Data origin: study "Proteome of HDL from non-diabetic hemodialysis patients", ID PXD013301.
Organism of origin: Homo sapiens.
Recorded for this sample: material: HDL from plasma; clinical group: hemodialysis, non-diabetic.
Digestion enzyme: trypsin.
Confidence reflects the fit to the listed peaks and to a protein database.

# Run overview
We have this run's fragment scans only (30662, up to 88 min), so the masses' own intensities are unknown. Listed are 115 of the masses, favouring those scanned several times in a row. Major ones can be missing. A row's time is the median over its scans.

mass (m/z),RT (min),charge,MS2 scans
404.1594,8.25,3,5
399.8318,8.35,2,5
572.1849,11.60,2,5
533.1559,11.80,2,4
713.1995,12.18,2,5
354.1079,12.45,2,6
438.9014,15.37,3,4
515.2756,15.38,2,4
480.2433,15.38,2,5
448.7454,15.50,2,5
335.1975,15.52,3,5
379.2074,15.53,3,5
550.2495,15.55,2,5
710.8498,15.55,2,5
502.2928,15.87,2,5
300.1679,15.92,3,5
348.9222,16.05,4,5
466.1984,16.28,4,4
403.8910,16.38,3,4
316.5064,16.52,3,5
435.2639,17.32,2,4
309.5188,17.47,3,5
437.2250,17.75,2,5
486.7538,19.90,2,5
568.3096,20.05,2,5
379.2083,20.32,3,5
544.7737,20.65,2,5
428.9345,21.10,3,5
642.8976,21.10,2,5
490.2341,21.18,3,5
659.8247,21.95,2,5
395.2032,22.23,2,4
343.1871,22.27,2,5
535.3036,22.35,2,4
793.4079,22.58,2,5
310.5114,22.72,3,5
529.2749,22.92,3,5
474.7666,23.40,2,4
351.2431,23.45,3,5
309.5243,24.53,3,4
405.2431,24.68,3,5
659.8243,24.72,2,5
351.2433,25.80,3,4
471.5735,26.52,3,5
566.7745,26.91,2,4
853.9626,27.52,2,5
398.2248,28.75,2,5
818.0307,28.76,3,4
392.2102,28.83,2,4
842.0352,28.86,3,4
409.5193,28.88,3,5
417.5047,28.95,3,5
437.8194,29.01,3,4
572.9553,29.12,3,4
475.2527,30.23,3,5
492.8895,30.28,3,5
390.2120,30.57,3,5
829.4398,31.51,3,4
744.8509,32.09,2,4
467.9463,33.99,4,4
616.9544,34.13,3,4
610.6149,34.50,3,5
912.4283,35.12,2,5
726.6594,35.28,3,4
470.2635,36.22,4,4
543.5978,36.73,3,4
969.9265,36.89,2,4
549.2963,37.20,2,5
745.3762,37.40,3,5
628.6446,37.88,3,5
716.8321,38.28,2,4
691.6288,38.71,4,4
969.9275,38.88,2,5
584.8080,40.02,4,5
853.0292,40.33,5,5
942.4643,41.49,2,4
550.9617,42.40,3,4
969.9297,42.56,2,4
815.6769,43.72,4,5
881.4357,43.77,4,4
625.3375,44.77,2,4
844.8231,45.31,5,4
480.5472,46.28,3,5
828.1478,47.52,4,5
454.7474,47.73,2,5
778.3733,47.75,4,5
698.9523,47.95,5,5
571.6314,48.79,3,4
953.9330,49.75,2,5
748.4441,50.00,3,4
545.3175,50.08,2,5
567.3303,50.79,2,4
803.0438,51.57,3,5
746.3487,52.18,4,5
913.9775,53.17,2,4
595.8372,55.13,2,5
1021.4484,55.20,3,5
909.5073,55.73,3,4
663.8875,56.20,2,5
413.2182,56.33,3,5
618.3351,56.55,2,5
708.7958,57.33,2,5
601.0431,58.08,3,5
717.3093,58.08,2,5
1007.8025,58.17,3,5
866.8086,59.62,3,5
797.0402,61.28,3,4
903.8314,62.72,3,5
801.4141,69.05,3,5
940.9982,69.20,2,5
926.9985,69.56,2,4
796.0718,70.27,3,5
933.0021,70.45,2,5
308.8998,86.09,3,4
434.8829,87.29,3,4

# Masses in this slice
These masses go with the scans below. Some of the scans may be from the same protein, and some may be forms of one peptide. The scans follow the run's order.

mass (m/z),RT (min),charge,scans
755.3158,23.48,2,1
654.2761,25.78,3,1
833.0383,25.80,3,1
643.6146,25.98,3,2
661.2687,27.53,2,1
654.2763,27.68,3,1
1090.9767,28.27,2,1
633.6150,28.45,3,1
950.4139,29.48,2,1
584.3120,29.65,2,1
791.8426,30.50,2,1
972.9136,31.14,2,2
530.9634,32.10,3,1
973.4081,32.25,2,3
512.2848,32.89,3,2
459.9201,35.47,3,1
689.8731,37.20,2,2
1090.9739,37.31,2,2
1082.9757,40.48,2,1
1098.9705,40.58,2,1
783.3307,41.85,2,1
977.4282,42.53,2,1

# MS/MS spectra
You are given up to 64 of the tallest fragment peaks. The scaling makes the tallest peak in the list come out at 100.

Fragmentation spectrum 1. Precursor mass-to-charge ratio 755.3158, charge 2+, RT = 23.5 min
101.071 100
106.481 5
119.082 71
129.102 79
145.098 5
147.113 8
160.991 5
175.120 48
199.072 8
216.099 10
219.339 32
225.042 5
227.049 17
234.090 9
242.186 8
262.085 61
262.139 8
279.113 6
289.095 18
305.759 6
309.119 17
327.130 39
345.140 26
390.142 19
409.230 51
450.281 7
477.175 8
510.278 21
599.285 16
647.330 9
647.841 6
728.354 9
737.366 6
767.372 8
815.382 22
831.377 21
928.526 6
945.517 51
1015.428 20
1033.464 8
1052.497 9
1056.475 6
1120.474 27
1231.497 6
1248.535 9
Fragment assignments: 101.071: immonium Q, 175.120: y1, 234.090: a2, 262.085: b2, 390.142: b3, 409.230: y3, 477.175: b4, 510.278: y4, 728.354: y6, 815.382: y7, 1015.428: y8-H2O, 1033.464: y8, 1120.474: y9, 1231.497: y10-NH3, 1248.535: y10
Potential peptides:
  TC(+57.02)QSW(+31.99)SSMTPHR (90%)
From: Apolipoprotein(a) (LPA, P08519)

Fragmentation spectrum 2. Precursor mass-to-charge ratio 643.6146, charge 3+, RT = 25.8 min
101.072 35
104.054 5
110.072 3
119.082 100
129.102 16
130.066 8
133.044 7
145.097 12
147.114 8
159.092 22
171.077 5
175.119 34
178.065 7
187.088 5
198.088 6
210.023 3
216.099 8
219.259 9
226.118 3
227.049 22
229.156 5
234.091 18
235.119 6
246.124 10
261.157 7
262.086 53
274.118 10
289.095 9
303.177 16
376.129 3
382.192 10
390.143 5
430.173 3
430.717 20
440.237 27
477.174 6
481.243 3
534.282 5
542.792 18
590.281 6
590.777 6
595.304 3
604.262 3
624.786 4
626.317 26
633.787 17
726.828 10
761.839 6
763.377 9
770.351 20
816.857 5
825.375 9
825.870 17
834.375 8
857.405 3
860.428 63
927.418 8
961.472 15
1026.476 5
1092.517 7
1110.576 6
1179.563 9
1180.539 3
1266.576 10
Fragment assignments: 101.072: immonium Q, 104.054: immonium M, 110.072: immonium H, 133.044: immonium C(cam), 159.092: immonium W, 175.119: y1, 198.088: internal-QS-H2O, 216.099: internal-QS, 234.091: a2, 235.119: internal-PH, 246.124: internal-SW-CO, 262.086: b2, 274.118: internal-SW, 289.095: internal-C(+57.02)Q, 303.177: y2, 376.129: internal-C(+57.02)QS, 382.192: y5++, 390.143: b3, 430.717: y6++, 440.237: y3, 477.174: b4, 481.243: y7++, 590.281: y9++, 590.777: y9++ 13C, 624.786: y10-H2O++, 626.317: y4, 633.787: y10++, 726.828: y11++, 761.839: y12-NH3++, 763.377: y5, 770.351: y12++, 825.375: y13-H2O++, 825.870: y13-NH3++, 834.375: y13++, 860.428: y6, 961.472: y7, 1092.517: y8, 1179.563: y9, 1266.576: y10
Potential peptides:
  TC(+57.02)QSWSSMTPHWHQR (99%)
From: Apolipoprotein(a) (LPA, P08519)

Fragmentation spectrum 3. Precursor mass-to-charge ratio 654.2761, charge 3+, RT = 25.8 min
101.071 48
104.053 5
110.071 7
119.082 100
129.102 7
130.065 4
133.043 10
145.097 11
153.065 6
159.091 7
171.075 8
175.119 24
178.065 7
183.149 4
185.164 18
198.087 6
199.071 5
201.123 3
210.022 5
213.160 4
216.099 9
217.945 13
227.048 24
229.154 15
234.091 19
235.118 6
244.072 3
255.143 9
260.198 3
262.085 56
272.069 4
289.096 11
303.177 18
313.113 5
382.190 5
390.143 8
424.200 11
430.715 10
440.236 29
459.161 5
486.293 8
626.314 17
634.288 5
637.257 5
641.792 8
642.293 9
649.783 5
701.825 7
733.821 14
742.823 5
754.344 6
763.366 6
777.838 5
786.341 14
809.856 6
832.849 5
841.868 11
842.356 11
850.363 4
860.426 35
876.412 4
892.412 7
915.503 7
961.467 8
Relative to scan 2, this peptide measures about 31.98 Da heavier. The peaks in common include that scan's y2, y3, y4, y5, y5++, y6, y6++ and y7. Shifted by that mass, divided by the ion's charge: scan 2's y11++ to 742.823, y12++ to 786.341.
Fragment assignments: 101.071: immonium Q, 104.053: immonium M, 110.071: immonium H, 133.043: immonium C(cam), 159.091: immonium W, 175.119: y1, 198.087: internal-QS-H2O, 216.099: internal-QS, 234.091: a2, 235.118: internal-PH, 244.072: b2-H2O, 262.085: b2, 289.096: internal-C(+57.02)Q, 303.177: y2, 382.190: y5++, 390.143: b3, 430.715: y6++, 440.236: y3, 459.161: b4-H2O, 626.314: y4, 641.792: y10++, 642.293: y10++ 13C, 733.821: y11-H2O++, 742.823: y11++, 754.344: y12-CH4SO++, 763.366: y5, 786.341: y12++, 860.426: y6, 961.467: y7
Potential peptides:
  TC(+57.02)QSW(+15.99)SSM(+15.99)TPHWHQR (70%)
From: Apolipoprotein(a) (LPA, P08519), if the peptide is right

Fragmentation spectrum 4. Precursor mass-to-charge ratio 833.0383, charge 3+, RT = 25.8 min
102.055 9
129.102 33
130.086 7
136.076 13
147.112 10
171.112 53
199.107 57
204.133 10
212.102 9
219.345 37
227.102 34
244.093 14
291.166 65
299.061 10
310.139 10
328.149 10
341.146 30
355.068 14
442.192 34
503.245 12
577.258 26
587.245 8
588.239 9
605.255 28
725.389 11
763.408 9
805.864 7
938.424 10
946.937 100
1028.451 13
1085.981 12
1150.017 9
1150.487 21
Fragment assignments: 102.055: immonium E, 129.102: y1-H2O, 130.086: y1-NH3, 136.076: immonium Y, 147.112: y1, 171.112: a2, 199.107: b2, 204.133: y2, 212.102: internal-PN, 227.102: internal-PE, 244.093: internal-EN, 291.166: y3, 310.139: b3-H2O, 328.149: b3, 341.146: internal-PEN, 442.192: b4, 503.245: y5, 577.258: a5, 587.245: b5-H2O, 605.255: b5, 805.864: y14++, 938.424: y17-NH3++, 946.937: y17++, 1028.451: y18++
Potential peptides:
  TPENYPNAGLTENYC(+57.02)RNPDSGK (90%)
From: Apolipoprotein(a) (LPA, P08519)

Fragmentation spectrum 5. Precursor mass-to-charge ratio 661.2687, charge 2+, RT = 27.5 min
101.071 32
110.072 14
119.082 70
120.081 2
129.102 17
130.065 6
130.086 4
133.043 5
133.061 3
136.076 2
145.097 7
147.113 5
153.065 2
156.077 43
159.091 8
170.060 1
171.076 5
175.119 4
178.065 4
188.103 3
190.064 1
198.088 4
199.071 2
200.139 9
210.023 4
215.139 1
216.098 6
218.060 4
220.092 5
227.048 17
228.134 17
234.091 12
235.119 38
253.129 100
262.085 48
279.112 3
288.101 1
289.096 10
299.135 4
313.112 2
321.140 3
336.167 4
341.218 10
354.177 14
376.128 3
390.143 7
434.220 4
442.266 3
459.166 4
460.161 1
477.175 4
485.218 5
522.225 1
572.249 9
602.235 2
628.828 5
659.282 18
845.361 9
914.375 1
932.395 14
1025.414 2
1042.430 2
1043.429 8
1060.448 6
Compared with scan 2, this peptide measures about 607.30 Da lighter. Shared peaks include scan 2's b2, b3 and b4. Moved by the same mass: that scan's y5 to 156.077 (y1 here), y6 to 253.129 (y2 here), y7 to 354.177 (y3 here), y8 to 485.218 (y4 here), y10 to 659.282 (y6 here).
Fragment assignments: 101.071: immonium Q, 110.072: immonium H, 133.043: immonium C(cam), 156.077: y1, 159.091: immonium W, 188.103: internal-QS-CO, 198.088: internal-QS-H2O, 216.098: internal-QS, 234.091: a2, 235.119: y2-H2O, 253.129: y2, 262.085: b2, 289.096: internal-C(+57.02)Q, 321.140: y6-H2O++, 336.167: y3-H2O, 354.177: y3, 376.128: internal-C(+57.02)QS, 390.143: b3, 459.166: b4-H2O, 477.175: b4, 485.218: y4, 572.249: y5, 602.235: y10-NH3++, 659.282: y6, 845.361: y7, 914.375: y8-H2O, 932.395: y8, 1042.430: y9-H2O, 1043.429: y9-NH3, 1060.448: y9
Potential peptides:
  TC(+57.02)QSWSSMTPH (99%)
From: Apolipoprotein(a) (LPA, P08519)

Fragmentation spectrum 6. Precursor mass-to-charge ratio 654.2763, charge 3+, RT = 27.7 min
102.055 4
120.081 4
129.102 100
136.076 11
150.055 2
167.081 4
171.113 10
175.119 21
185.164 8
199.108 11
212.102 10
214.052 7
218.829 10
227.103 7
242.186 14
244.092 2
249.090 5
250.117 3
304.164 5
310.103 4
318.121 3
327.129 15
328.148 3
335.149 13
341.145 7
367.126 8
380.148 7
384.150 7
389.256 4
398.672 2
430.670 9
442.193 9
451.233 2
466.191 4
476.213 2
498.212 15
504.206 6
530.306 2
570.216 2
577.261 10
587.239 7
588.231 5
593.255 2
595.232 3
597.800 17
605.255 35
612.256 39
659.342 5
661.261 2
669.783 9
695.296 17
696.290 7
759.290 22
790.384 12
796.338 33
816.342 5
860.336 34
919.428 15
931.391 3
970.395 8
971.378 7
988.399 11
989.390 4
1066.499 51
Fragment assignments: 102.055: immonium E, 136.076: immonium Y, 171.113: a2, 175.119: y1, 199.108: b2, 212.102: internal-PN, 227.103: internal-PE, 244.092: internal-EN, 249.090: internal-TM(+15.99), 318.121: y2-NH3, 327.129: internal-PND, 328.148: b3, 335.149: y2, 341.145: internal-PEN, 380.148: y5++, 384.150: internal-PNDG, 398.672: y6-CH4SO++, 430.670: y6++, 442.193: b4, 476.213: internal-LTM(+15.99)N, 498.212: y3, 504.206: internal-PENY, 577.261: a5, 587.239: b5-H2O, 588.231: b5-NH3, 595.232: y4-NH3, 605.255: b5, 612.256: y4, 669.783: y11-H2O++, 695.296: y5-CH4SO, 759.290: y5, 796.338: y6-CH4SO, 816.342: b7, 860.336: y6, 970.395: b9-H2O, 971.378: b9-NH3, 988.399: b9
Potential peptides:
  TPENYPNDGLTM(+15.99)NYC(+57.02)R (99%)
From: Apolipoprotein(a) (LPA, P08519)
Looks chimeric with: IKFEMEQNLR, charge 2, m/z 654.34; its peaks: 242.186: b2, 389.256: b3, 530.306: y4, 659.342: y5, 790.384: y6, 919.428: y7, 1066.499: y8

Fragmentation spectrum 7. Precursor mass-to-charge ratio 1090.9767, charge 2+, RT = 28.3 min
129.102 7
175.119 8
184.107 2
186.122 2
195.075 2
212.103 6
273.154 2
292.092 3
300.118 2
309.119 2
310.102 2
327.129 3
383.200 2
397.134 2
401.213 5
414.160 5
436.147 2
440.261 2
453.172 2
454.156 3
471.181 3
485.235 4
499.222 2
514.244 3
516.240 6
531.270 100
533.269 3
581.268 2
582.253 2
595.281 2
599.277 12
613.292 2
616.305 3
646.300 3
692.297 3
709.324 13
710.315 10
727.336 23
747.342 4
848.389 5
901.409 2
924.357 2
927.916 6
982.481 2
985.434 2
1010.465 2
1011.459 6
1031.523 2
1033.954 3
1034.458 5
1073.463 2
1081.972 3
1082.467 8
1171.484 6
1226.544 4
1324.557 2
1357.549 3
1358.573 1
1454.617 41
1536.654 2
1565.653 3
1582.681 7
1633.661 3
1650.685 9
Fragment assignments: 175.119: y1, 184.107: a2, 186.122: internal-GK, 195.075: b2-NH3, 212.103: b2, 273.154: internal-SGK, 300.118: internal-PDS, 309.119: b3-H2O, 310.102: b3-NH3, 327.129: b3, 397.134: b4-NH3, 401.213: internal-SGKQ, 414.160: b4, 453.172: b5-H2O, 454.156: b5-NH3, 471.181: b5, 485.235: internal-PDSGK, 514.244: y4-NH3, 531.270: y4, 581.268: b6-H2O, 582.253: b6-NH3, 599.277: b6, 613.292: internal-PDSGKQ, 646.300: y5, 709.324: b7-H2O, 710.315: b7-NH3, 727.336: b7, 747.342: y6, 848.389: y7, 927.916: y15++, 985.434: y16++, 1010.465: b9, 1011.459: y8, 1033.954: y17++, 1034.458: y17++ 13C, 1081.972: parent-H2O++, 1082.467: parent-NH3++, 1171.484: y9, 1357.549: y10, 1454.617: y11, 1565.653: y12-NH3, 1582.681: y12, 1633.661: b14-NH3, 1650.685: b14
Potential peptides:
  NPDSGKQPWC(+57.02)YTTDPC(+57.02)VR (99%)
From: Apolipoprotein(a) (LPA, P08519)

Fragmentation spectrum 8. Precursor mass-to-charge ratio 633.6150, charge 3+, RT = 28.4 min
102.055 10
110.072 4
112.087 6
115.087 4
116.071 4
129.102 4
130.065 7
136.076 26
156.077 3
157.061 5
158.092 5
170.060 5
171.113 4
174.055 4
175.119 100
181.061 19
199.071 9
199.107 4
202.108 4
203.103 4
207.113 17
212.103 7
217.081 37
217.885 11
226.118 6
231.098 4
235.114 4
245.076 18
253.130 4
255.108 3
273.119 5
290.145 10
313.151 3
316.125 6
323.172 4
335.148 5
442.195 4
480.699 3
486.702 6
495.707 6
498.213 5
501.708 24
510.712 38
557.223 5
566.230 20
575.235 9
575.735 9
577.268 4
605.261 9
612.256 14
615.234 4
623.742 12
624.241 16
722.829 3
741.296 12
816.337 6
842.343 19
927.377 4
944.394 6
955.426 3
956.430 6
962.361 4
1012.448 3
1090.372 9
Against scan 4, the neutral mass is about 598.27 Da lighter. The peaks in common include scan 4's b2, b4 and b5.
Fragment assignments: 102.055: immonium E, 112.087: immonium R-NH3, 136.076: immonium Y, 158.092: y1-NH3, 171.113: a2, 175.119: y1, 199.107: b2, 335.148: y2, 442.195: b4, 498.213: y3, 605.261: b5, 612.256: y4, 741.296: y5, 816.337: b7, 842.343: y6, 927.377: b9-NH3, 944.394: b9, 955.426: y7, 1012.448: y8
Potential peptides:
  TPENYPNAGLTENYC(+57.02)R (99%)
From: Apolipoprotein(a) (LPA, P08519)

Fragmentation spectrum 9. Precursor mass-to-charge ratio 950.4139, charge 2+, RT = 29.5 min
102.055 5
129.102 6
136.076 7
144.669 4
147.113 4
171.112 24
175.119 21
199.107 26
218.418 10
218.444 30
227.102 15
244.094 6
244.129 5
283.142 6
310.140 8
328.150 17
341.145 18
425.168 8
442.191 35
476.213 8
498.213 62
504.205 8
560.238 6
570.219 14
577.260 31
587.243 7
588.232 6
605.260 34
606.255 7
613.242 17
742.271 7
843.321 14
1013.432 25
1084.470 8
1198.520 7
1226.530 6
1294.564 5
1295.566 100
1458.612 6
Against scan 8, this peptide measures about 0.99 Da heavier. The peaks in common include scan 8's b2, b4, b5, y1 and y3. Moved by the same mass: that scan's y4 to 613.242, y5 to 742.271, y6 to 843.321, y8 to 1013.432.
Fragment assignments: 102.055: immonium E, 136.076: immonium Y, 171.112: a2, 175.119: y1, 199.107: b2, 227.102: internal-PE, 244.094: internal-EN, 283.142: internal-PNA, 310.140: b3-H2O, 328.150: b3, 341.145: internal-PEN, 425.168: b4-NH3, 442.191: b4, 498.213: y3, 504.205: internal-PENY, 577.260: a5, 587.243: b5-H2O, 588.232: b5-NH3, 605.260: b5, 613.242: y4, 742.271: y5, 843.321: y6, 1013.432: y8, 1084.470: y9, 1198.520: y10, 1295.566: y11, 1458.612: y12
Potential peptides:
  TPENYPNAGLTEN(+0.98)YC(+57.02)R (99%)
From: Apolipoprotein(a) (LPA, P08519)

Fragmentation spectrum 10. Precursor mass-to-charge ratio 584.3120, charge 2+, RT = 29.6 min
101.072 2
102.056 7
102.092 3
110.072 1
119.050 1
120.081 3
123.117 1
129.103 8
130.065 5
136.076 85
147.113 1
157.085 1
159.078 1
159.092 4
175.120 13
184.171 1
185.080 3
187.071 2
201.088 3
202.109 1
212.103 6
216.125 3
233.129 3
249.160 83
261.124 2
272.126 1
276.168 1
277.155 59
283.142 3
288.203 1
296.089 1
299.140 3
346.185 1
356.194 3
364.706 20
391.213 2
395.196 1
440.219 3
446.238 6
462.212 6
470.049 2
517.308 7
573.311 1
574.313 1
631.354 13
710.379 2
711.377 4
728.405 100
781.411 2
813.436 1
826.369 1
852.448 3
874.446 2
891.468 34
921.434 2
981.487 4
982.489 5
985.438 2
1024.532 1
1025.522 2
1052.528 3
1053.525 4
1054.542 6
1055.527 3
Fragment assignments: 136.076: immonium Y, 175.120: y1, 212.103: internal-PN, 233.129: internal-YP-CO, 249.160: a2, 261.124: internal-YP, 276.168: y2, 277.155: b2, 283.142: internal-PNA, 356.194: y7-NH3++, 364.706: y7++, 440.219: b3, 446.238: y8++, 517.308: y5, 631.354: y6, 711.377: y7-NH3, 728.405: y7, 874.446: b8-H2O, 891.468: y8, 1054.542: y9
Potential peptides:
  LYYPNAGLTR (99%)
From: Apolipoprotein(a) (LPA, P08519)

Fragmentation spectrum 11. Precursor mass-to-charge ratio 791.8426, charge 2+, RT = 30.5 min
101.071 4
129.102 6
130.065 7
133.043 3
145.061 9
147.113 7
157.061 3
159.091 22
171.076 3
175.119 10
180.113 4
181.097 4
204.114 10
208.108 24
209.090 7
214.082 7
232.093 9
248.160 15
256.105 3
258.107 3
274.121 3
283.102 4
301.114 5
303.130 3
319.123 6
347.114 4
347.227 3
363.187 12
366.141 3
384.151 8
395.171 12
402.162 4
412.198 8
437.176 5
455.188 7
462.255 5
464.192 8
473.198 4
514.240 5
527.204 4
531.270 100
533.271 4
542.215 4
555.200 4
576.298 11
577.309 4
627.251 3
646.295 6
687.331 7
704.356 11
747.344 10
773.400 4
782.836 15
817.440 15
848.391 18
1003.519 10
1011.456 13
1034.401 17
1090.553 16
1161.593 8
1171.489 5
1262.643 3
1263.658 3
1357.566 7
Compared with scan 7, the neutral mass is about 598.27 Da lighter. The peaks in common include scan 7's y1, y4, y5, y6, y7, y8, y9 and y10. Shifted by that mass: that scan's b9 to 412.198 (b3 here).
Fragment assignments: 101.071: a1, 133.043: immonium C(cam), 159.091: immonium W, 175.119: y1, 208.108: b2-H2O, 209.090: b2-NH3, 347.114: internal-WC(+57.02), 395.171: b3-NH3, 412.198: b3, 514.240: y4-NH3, 531.270: y4, 555.200: b4-NH3, 646.295: y5, 747.344: y6, 782.836: parent-H2O++, 848.391: y7, 1011.456: y8, 1034.401: b8-H2O, 1171.489: y9, 1357.566: y10
Potential peptides:
  QPWC(+57.02)YTTDPC(+57.02)VR (99%)
From: Apolipoprotein(a) (LPA, P08519)
Looks chimeric with: SGSSTASWIQNVDTK, charge 2, m/z 790.88; its peaks: 145.061: b2, 147.113: y1, 232.093: b3, 248.160: y2, 319.123: b4, 363.187: y3, 462.255: y4, 576.298: y5, 704.356: y6, 817.440: y7, 1003.519: y8, 1090.553: y9, 1161.593: y10, 1262.643: y11

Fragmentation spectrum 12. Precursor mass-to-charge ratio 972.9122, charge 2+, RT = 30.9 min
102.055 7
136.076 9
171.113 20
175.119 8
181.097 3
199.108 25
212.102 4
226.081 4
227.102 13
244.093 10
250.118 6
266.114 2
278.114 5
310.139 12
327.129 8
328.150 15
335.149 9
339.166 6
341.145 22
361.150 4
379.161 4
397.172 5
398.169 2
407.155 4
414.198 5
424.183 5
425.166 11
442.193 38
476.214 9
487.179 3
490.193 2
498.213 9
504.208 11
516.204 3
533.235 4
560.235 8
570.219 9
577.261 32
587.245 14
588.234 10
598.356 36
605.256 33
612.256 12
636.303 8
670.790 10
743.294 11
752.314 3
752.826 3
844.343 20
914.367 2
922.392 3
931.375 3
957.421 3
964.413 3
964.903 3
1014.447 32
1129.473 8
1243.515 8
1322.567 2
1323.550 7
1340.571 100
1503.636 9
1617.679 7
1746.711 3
Relative to scan 6, this peptide measures about 16.00 Da lighter. The peaks in common include that scan's b2, b3, b4, b5, y1, y2, y3 and y4. Moved by the same mass: that scan's y5 to 743.294, y6 to 844.343.
Fragment assignments: 102.055: immonium E, 136.076: immonium Y, 171.113: a2, 175.119: y1, 181.097: b2-H2O, 199.108: b2, 212.102: internal-PN, 226.081: internal-EN-H2O, 227.102: internal-PE, 244.093: internal-EN, 250.118: internal-NY-CO, 278.114: internal-NY, 310.139: b3-H2O, 327.129: internal-PND, 328.150: b3, 335.149: y2, 341.145: internal-PEN, 407.155: internal-ENY, 414.198: a4, 424.183: b4-H2O, 425.166: b4-NH3, 442.193: b4, 490.193: internal-YPND, 498.213: y3, 504.208: internal-PENY, 577.261: a5, 587.245: b5-H2O, 588.234: b5-NH3, 605.256: b5, 612.256: y4, 670.790: y11++, 743.294: y5, 752.314: y12++, 844.343: y6, 922.392: y15++, 931.375: b8, 957.421: y7, 1014.447: y8, 1129.473: y9, 1243.515: y10, 1322.567: y11-H2O, 1323.550: y11-NH3, 1340.571: y11, 1503.636: y12, 1617.679: y13, 1746.711: y14
Potential peptides:
  TPENYPNDGLTMNYC(+57.02)R (99%)
From: Apolipoprotein(a) (LPA, P08519)

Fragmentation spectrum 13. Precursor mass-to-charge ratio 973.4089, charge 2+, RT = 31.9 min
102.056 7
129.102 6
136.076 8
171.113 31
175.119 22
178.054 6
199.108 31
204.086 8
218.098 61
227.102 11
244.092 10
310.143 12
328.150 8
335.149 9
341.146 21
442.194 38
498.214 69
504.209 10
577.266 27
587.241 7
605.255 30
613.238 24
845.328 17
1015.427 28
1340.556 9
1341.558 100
Against scan 12, the neutral mass is about 0.99 Da heavier. Recurring here: that scan's b2, b3, b4, b5, y1, y2 and y3. Moved by the same mass: that scan's y4 to 613.238, y6 to 845.328, y8 to 1015.427, y11 to 1341.558.
Fragment assignments: 102.056: immonium E, 136.076: immonium Y, 171.113: a2, 175.119: y1, 199.108: b2, 227.102: internal-PE, 244.092: internal-EN, 310.143: b3-H2O, 328.150: b3, 335.149: y2, 341.146: internal-PEN, 442.194: b4, 498.214: y3, 504.209: internal-PENY, 577.266: a5, 587.241: b5-H2O, 605.255: b5, 613.238: y4, 845.328: y6, 1015.427: y8, 1341.558: y11
Potential peptides:
  TPENYPNDGLTMN(+0.98)YC(+57.02)R (99%)
From: Apolipoprotein(a) (LPA, P08519)

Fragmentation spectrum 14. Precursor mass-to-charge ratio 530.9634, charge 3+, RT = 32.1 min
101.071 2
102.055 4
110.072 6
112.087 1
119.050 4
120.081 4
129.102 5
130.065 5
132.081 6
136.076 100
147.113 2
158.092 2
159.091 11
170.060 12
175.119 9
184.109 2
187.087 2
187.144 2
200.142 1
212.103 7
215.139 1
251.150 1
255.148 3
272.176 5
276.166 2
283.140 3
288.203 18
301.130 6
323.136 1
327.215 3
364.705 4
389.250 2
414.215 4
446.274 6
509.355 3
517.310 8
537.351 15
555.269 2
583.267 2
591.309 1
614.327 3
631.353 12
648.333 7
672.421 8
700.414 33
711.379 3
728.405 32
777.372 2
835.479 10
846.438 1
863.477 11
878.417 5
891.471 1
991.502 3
Against scan 10, the neutral mass is about 423.26 Da heavier. Shared peaks include that scan's y1, y2, y5, y6, y7, y7++ and y8. Shifted by that mass: scan 10's b2 to 700.414 (b5 here), b3 to 863.477 (b6 here).
Fragment assignments: 112.087: immonium R-NH3, 136.076: immonium Y, 158.092: y1-NH3, 175.119: y1, 184.109: internal-PN-CO, 187.144: internal-LT-CO, 212.103: internal-PN, 215.139: internal-LT, 276.166: y2, 283.140: internal-PNA, 327.215: b2, 364.705: y7++, 389.250: y3, 446.274: y4, 509.355: a4, 517.310: y5, 537.351: b4, 614.327: y6-NH3, 631.353: y6, 672.421: a5, 700.414: b5, 711.379: y7-NH3, 728.405: y7, 835.479: a6, 863.477: b6, 891.471: y8
Potential peptides:
  (+57.02)-RIPLYYPNAGLTR (70%)
From: Apolipoprotein(a) (LPA, P08519), if the peptide is right

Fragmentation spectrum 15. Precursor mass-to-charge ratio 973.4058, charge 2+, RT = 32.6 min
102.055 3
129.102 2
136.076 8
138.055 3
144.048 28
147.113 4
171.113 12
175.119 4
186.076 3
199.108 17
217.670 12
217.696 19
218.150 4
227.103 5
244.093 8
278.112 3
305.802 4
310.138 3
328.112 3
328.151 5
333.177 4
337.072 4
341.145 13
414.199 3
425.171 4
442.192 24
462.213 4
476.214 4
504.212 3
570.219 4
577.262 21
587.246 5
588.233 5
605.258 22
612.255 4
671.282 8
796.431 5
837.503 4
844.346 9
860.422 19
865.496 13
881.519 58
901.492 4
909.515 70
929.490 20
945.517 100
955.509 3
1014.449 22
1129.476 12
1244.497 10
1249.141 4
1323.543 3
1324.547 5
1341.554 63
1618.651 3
The same precursor as scan 13. A modification may sit on another residue here, which would move the fragments between the two sites. Recurring here: that scan's b2, b3, b4, b5, y1 and y11.
Fragment assignments: 102.055: immonium E, 136.076: immonium Y, 171.113: a2, 175.119: y1, 199.108: b2, 310.138: b3-H2O, 328.112: internal-PN(+0.98)D, 328.151: b3, 341.145: internal-PEN, 414.199: a4, 425.171: b4-NH3, 442.192: b4, 504.212: internal-PENY, 577.262: a5, 587.246: b5-H2O, 588.233: b5-NH3, 605.258: b5, 612.255: y4, 671.282: y11++, 844.346: y6, 1014.449: y8, 1129.476: y9, 1244.497: y10, 1323.543: y11-H2O, 1341.554: y11, 1618.651: y13
Potential peptides:
  TPENYPN(+0.98)DGLTMNYC(+57.02)R (99%)
From: Apolipoprotein(a) (LPA, P08519)

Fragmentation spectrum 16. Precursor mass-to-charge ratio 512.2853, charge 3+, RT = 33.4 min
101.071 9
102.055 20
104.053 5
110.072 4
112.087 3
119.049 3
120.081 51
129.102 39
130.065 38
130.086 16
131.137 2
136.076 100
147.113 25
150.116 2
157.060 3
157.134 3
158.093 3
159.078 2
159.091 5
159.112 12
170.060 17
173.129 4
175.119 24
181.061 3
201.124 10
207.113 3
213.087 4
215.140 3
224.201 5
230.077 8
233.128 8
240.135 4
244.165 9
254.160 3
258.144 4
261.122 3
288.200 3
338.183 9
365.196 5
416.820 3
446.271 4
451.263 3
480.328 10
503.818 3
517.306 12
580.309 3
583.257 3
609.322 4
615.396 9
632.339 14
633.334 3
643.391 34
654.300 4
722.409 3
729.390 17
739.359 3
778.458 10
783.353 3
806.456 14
Fragment assignments: 112.087: immonium R-NH3, 136.076: immonium Y, 158.093: y1-NH3, 175.119: y1, 365.196: y7++, 446.271: y4, 480.328: b4, 517.306: y5, 615.396: a5, 632.339: y6, 633.334: y11++, 643.391: b5, 729.390: y7, 778.458: a6, 806.456: b6
Potential peptides:
  RIPLYYPN(+0.98)AGLTR (99%)
From: Apolipoprotein(a) (LPA, P08519)

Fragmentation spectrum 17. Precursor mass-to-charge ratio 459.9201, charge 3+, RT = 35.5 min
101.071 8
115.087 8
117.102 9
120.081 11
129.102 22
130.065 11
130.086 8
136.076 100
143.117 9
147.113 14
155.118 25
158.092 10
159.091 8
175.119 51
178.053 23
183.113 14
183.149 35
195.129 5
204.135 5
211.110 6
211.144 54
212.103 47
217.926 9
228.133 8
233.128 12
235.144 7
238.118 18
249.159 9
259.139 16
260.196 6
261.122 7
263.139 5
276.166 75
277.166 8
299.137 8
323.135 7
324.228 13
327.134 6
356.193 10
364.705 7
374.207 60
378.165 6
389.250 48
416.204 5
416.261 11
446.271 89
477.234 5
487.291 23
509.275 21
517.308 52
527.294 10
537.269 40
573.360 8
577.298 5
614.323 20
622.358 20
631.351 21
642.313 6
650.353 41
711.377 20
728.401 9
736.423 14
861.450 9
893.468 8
Relative to scan 10, the neutral mass is about 210.13 Da heavier. Recurring here: scan 10's y1, y2, y5, y6, y7 and y7++. Moved by the same mass: scan 10's b2 to 487.291 (b4 here), b3 to 650.353 (b5 here).
Fragment assignments: 136.076: immonium Y, 158.092: y1-NH3, 175.119: y1, 183.149: a2, 195.129: y3++, 211.144: b2, 212.103: internal-PN, 233.128: internal-YP-CO, 259.139: y2-NH3, 261.122: internal-YP, 276.166: y2, 299.137: internal-YY-CO, 324.228: b3, 327.134: internal-YY, 356.193: y7-NH3++, 364.705: y7++, 374.207: internal-PLY, 389.250: y3, 446.271: y4, 487.291: b4, 517.308: y5, 537.269: internal-PLYY, 614.323: y6-NH3, 622.358: a5, 631.351: y6, 650.353: b5, 711.377: y7-NH3, 728.401: y7, 861.450: b7
Potential peptides:
  IPLYYPNAGLTR (90%)
From: Apolipoprotein(a) (LPA, P08519)

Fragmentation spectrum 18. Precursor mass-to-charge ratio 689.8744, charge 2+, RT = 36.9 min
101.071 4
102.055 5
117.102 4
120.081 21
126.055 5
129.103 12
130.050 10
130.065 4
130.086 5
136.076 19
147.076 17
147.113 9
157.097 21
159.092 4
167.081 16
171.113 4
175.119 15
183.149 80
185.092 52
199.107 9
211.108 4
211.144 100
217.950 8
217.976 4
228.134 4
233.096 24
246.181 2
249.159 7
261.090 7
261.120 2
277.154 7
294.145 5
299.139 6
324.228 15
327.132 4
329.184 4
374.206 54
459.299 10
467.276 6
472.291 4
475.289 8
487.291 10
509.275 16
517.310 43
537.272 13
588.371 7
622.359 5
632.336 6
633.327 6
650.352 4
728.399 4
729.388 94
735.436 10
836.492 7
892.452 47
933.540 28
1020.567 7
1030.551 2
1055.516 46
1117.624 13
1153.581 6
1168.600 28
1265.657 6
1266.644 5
Against scan 17, the neutral mass is about 1.00 Da heavier. Shared peaks include scan 17's b2, b3, b4, b5, y1 and y5. Shifted by that mass: that scan's y6 to 632.336, y7 to 729.388.
Fragment assignments: 136.076: immonium Y, 171.113: internal-GL, 175.119: y1, 183.149: a2, 211.144: b2, 249.159: internal-LY-CO, 277.154: internal-LY, 299.139: internal-YY-CO, 324.228: b3, 327.132: internal-YY, 374.206: internal-PLY, 459.299: a4, 487.291: b4, 517.310: y5, 537.272: internal-PLYY, 622.359: a5, 632.336: y6, 633.327: y11++, 650.352: b5, 729.388: y7, 892.452: y8, 1055.516: y9, 1168.600: y10, 1265.657: y11
Potential peptides:
  IPLYYPN(+0.98)AGLTR (99%)
From: Apolipoprotein(a) (LPA, P08519)

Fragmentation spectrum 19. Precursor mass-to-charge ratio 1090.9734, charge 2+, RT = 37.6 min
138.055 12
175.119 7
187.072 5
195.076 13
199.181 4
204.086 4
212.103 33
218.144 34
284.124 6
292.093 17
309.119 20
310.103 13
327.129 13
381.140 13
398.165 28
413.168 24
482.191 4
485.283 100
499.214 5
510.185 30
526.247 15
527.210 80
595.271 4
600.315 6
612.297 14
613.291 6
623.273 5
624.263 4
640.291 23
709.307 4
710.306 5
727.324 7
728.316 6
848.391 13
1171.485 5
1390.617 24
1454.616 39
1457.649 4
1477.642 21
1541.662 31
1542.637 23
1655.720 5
Fragment assignments: 175.119: y1, 187.072: internal-DA, 195.076: b2-NH3, 212.103: b2, 284.124: internal-PDA, 309.119: b3-H2O, 310.103: b3-NH3, 327.129: b3, 381.140: b4-NH3, 398.165: b4, 413.168: internal-PDAE, 485.283: y4, 499.214: a5, 510.185: b5-NH3, 526.247: internal-PDAEI, 527.210: b5, 600.315: y5, 612.297: a6, 623.273: b6-NH3, 640.291: b6, 709.307: b7-H2O, 710.306: b7-NH3, 727.324: b7, 848.391: y7, 1171.485: y9, 1390.617: y11-CH4SO, 1454.616: y11, 1477.642: y12-CH4SO, 1541.662: y12
Potential peptides:
  NPDAEISPWC(+57.02)YTM(+15.99)DPNVR (99%)
From: Apolipoprotein(a) (LPA, P08519)

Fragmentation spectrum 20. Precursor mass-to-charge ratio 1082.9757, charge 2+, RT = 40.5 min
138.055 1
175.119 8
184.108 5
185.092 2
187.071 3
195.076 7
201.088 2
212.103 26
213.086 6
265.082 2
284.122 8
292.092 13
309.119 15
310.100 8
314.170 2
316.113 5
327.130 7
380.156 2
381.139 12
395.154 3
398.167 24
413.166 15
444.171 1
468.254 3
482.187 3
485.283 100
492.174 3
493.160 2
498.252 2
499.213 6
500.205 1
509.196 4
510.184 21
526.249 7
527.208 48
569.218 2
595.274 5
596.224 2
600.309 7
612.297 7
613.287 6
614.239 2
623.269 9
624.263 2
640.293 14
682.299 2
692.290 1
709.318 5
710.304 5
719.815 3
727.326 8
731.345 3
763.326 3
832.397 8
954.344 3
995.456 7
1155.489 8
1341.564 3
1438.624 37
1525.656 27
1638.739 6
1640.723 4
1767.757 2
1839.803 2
Against scan 19, the neutral mass is about 16.00 Da lighter. Recurring here: that scan's b3, b4, b5, b6, b7, y1, y4 and y5. Moved by the same mass: that scan's y7 to 832.397, y9 to 1155.489, y11 to 1438.624, y12 to 1525.656.
Fragment assignments: 175.119: y1, 184.108: a2, 185.092: internal-SP, 187.071: internal-DA, 195.076: b2-NH3, 201.088: internal-AE, 212.103: b2, 213.086: internal-PD, 284.122: internal-PDA, 309.119: b3-H2O, 310.100: b3-NH3, 314.170: internal-AEI, 316.113: internal-DAE, 327.130: b3, 380.156: b4-H2O, 381.139: b4-NH3, 398.167: b4, 413.166: internal-PDAE, 444.171: internal-PWC(+57.02), 468.254: y4-NH3, 485.283: y4, 499.213: a5, 509.196: b5-H2O, 510.184: b5-NH3, 526.249: internal-PDAEI, 527.208: b5, 600.309: y5, 612.297: a6, 613.287: internal-PDAEIS, 623.269: b6-NH3, 640.293: b6, 709.318: b7-H2O, 710.304: b7-NH3, 719.815: y11++, 727.326: b7, 731.345: y6, 763.326: y12++, 832.397: y7, 995.456: y8, 1155.489: y9, 1341.564: y10, 1438.624: y11, 1525.656: y12, 1638.739: y13
Potential peptides:
  NPDAEISPWC(+57.02)YTMDPNVR (99%)
From: Apolipoprotein(a) (LPA, P08519)

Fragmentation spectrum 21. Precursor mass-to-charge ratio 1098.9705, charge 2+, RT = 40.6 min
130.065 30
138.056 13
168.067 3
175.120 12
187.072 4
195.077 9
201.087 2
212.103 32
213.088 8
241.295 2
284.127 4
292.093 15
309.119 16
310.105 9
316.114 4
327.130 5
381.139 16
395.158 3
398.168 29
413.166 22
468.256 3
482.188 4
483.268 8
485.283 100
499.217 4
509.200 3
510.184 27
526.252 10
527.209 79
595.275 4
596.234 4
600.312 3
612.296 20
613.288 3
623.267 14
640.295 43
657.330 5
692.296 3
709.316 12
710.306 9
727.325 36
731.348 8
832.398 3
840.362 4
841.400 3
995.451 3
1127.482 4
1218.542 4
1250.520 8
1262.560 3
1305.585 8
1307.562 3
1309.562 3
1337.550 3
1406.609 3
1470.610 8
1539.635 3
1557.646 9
Against scan 19, the neutral mass is about 15.99 Da heavier. The peaks in common include scan 19's b3, b4, b5, b6, b7, y1, y4 and y5. Moved by the same mass: that scan's y11 to 1470.610, y12 to 1557.646.
Fragment assignments: 175.120: y1, 187.072: internal-DA, 195.077: b2-NH3, 201.087: internal-AE, 212.103: b2, 213.088: internal-PD, 309.119: b3-H2O, 310.105: b3-NH3, 316.114: internal-DAE, 327.130: b3, 381.139: b4-NH3, 398.168: b4, 413.166: internal-PDAE, 468.256: y4-NH3, 485.283: y4, 499.217: a5, 509.200: b5-H2O, 510.184: b5-NH3, 526.252: internal-PDAEI, 527.209: b5, 600.312: y5, 612.296: a6, 623.267: b6-NH3, 640.295: b6, 709.316: b7-H2O, 710.306: b7-NH3, 727.325: b7, 731.348: y6, 832.398: y7, 840.362: b8, 995.451: y8, 1470.610: y11, 1539.635: y12-H2O, 1557.646: y12
Potential peptides:
  NPDAEISP(+15.99)W(+15.99)C(+57.02)YTMDPNVR (75%)
From: Apolipoprotein(a) (LPA, P08519), if the peptide is right

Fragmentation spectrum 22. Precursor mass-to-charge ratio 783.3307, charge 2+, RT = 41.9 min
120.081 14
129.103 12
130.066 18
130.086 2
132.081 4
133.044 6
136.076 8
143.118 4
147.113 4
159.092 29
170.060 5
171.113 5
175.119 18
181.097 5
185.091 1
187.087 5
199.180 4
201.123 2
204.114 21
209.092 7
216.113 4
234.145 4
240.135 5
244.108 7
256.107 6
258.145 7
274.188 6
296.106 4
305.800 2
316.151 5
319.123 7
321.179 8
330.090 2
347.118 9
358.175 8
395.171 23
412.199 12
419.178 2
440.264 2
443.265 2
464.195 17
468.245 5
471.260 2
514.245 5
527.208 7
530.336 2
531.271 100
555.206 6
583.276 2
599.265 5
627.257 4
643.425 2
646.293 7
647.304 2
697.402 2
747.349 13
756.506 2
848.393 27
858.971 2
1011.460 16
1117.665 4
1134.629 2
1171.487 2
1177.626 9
Relative to scan 11, this peptide measures about 17.02 Da lighter. The peaks in common include scan 11's y1, y4, y5, y6, y7, y8 and y9. Moved by the same mass: that scan's b3 to 395.171.
Fragment assignments: 133.044: immonium C(cam), 136.076: immonium Y, 159.092: immonium W, 175.119: y1, 181.097: a2, 209.092: b2, 274.188: y2, 319.123: internal-WC(+57.02)-CO, 347.118: internal-WC(+57.02), 395.171: b3, 514.245: y4-NH3, 527.208: a4, 531.271: y4, 555.206: b4, 646.293: y5, 747.349: y6, 848.393: y7, 1011.460: y8, 1171.487: y9
Potential peptides:
  (-17.03)-QPWC(+57.02)YTTDPC(+57.02)VR (99%)
From: Apolipoprotein(a) (LPA, P08519)

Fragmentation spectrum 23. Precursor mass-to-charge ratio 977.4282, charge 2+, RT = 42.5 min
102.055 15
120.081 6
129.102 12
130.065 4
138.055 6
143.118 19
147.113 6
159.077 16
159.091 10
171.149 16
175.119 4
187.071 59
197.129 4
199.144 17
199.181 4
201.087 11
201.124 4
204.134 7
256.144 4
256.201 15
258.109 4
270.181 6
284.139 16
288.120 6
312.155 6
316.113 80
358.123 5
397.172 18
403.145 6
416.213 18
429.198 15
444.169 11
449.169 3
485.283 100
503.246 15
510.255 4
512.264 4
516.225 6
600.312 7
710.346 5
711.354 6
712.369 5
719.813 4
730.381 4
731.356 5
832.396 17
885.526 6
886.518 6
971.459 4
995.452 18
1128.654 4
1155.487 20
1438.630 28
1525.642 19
Against scan 20, this peptide measures about 211.09 Da lighter. Recurring here: scan 20's y5, y6, y7, y8, y9, y11, y11++ and y12. Shifted by that mass: that scan's b4 to 187.071 (b2 here), b5 to 316.113 (b3 here), b6 to 429.198 (b4 here), b7 to 516.225 (b5 here).
Fragment assignments: 102.055: immonium E, 159.077: a2, 159.091: immonium W, 175.119: y1, 187.071: b2, 201.087: internal-AE, 201.124: internal-IS, 256.144: internal-PW-CO, 284.139: internal-PW, 288.120: a3, 316.113: b3, 429.198: b4, 444.169: internal-PWC(+57.02), 485.283: y4, 516.225: b5, 600.312: y5, 719.813: y11++, 731.356: y6, 832.396: y7, 995.452: y8, 1155.487: y9, 1438.630: y11, 1525.642: y12
Potential peptides:
  DAEISPWC(+57.02)YTMDPNVR (99%)
From: Apolipoprotein(a) (LPA, P08519)

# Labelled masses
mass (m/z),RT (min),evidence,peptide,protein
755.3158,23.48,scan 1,TC(+57.02)QSW(+31.99)SSMTPHR,LPA
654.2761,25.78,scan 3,TC(+57.02)QSW(+15.99)SSM(+15.99)TPHWHQR (uncertain),"LPA, if the peptide is right"
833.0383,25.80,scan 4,TPENYPNAGLTENYC(+57.02)RNPDSGK,LPA
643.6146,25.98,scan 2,TC(+57.02)QSWSSMTPHWHQR,LPA
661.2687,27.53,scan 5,TC(+57.02)QSWSSMTPH,LPA
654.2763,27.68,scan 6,TPENYPNDGLTM(+15.99)NYC(+57.02)R,LPA
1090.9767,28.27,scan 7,NPDSGKQPWC(+57.02)YTTDPC(+57.02)VR,LPA
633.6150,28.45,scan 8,TPENYPNAGLTENYC(+57.02)R,LPA
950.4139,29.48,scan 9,TPENYPNAGLTEN(+0.98)YC(+57.02)R,LPA
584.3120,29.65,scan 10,LYYPNAGLTR,LPA
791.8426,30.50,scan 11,QPWC(+57.02)YTTDPC(+57.02)VR,LPA
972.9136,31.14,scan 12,TPENYPNDGLTMNYC(+57.02)R,LPA
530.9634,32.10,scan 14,(+57.02)-RIPLYYPNAGLTR (uncertain),"LPA, if the peptide is right"
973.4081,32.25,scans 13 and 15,TPENYPNDGLTMN(+0.98)YC(+57.02)R,LPA
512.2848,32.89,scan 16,RIPLYYPN(+0.98)AGLTR,LPA
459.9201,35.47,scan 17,IPLYYPNAGLTR,LPA
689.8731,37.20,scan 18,IPLYYPN(+0.98)AGLTR,LPA
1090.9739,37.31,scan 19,NPDAEISPWC(+57.02)YTM(+15.99)DPNVR,LPA
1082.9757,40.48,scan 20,NPDAEISPWC(+57.02)YTMDPNVR,LPA
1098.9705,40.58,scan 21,NPDAEISP(+15.99)W(+15.99)C(+57.02)YTMDPNVR (uncertain),"LPA, if the peptide is right"
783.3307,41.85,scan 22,(-17.03)-QPWC(+57.02)YTTDPC(+57.02)VR,LPA
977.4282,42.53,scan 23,DAEISPWC(+57.02)YTMDPNVR,LPA

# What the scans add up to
- Scans 1, 2, 4, 5, 6, 7, 8, 9, 10, 11, 12, 13, 15, 16, 17, 18, 19, 20, 22 and 23: 13 peptides of Apolipoprotein(a) (LPA, P08519). These scans cover residues 1188-1202, 1219-1236, 1422-1434, 1537-1570, 1636-1647 and 1651-1666 of its 2040 residues. Scans 3, 14 and 21 may belong here too.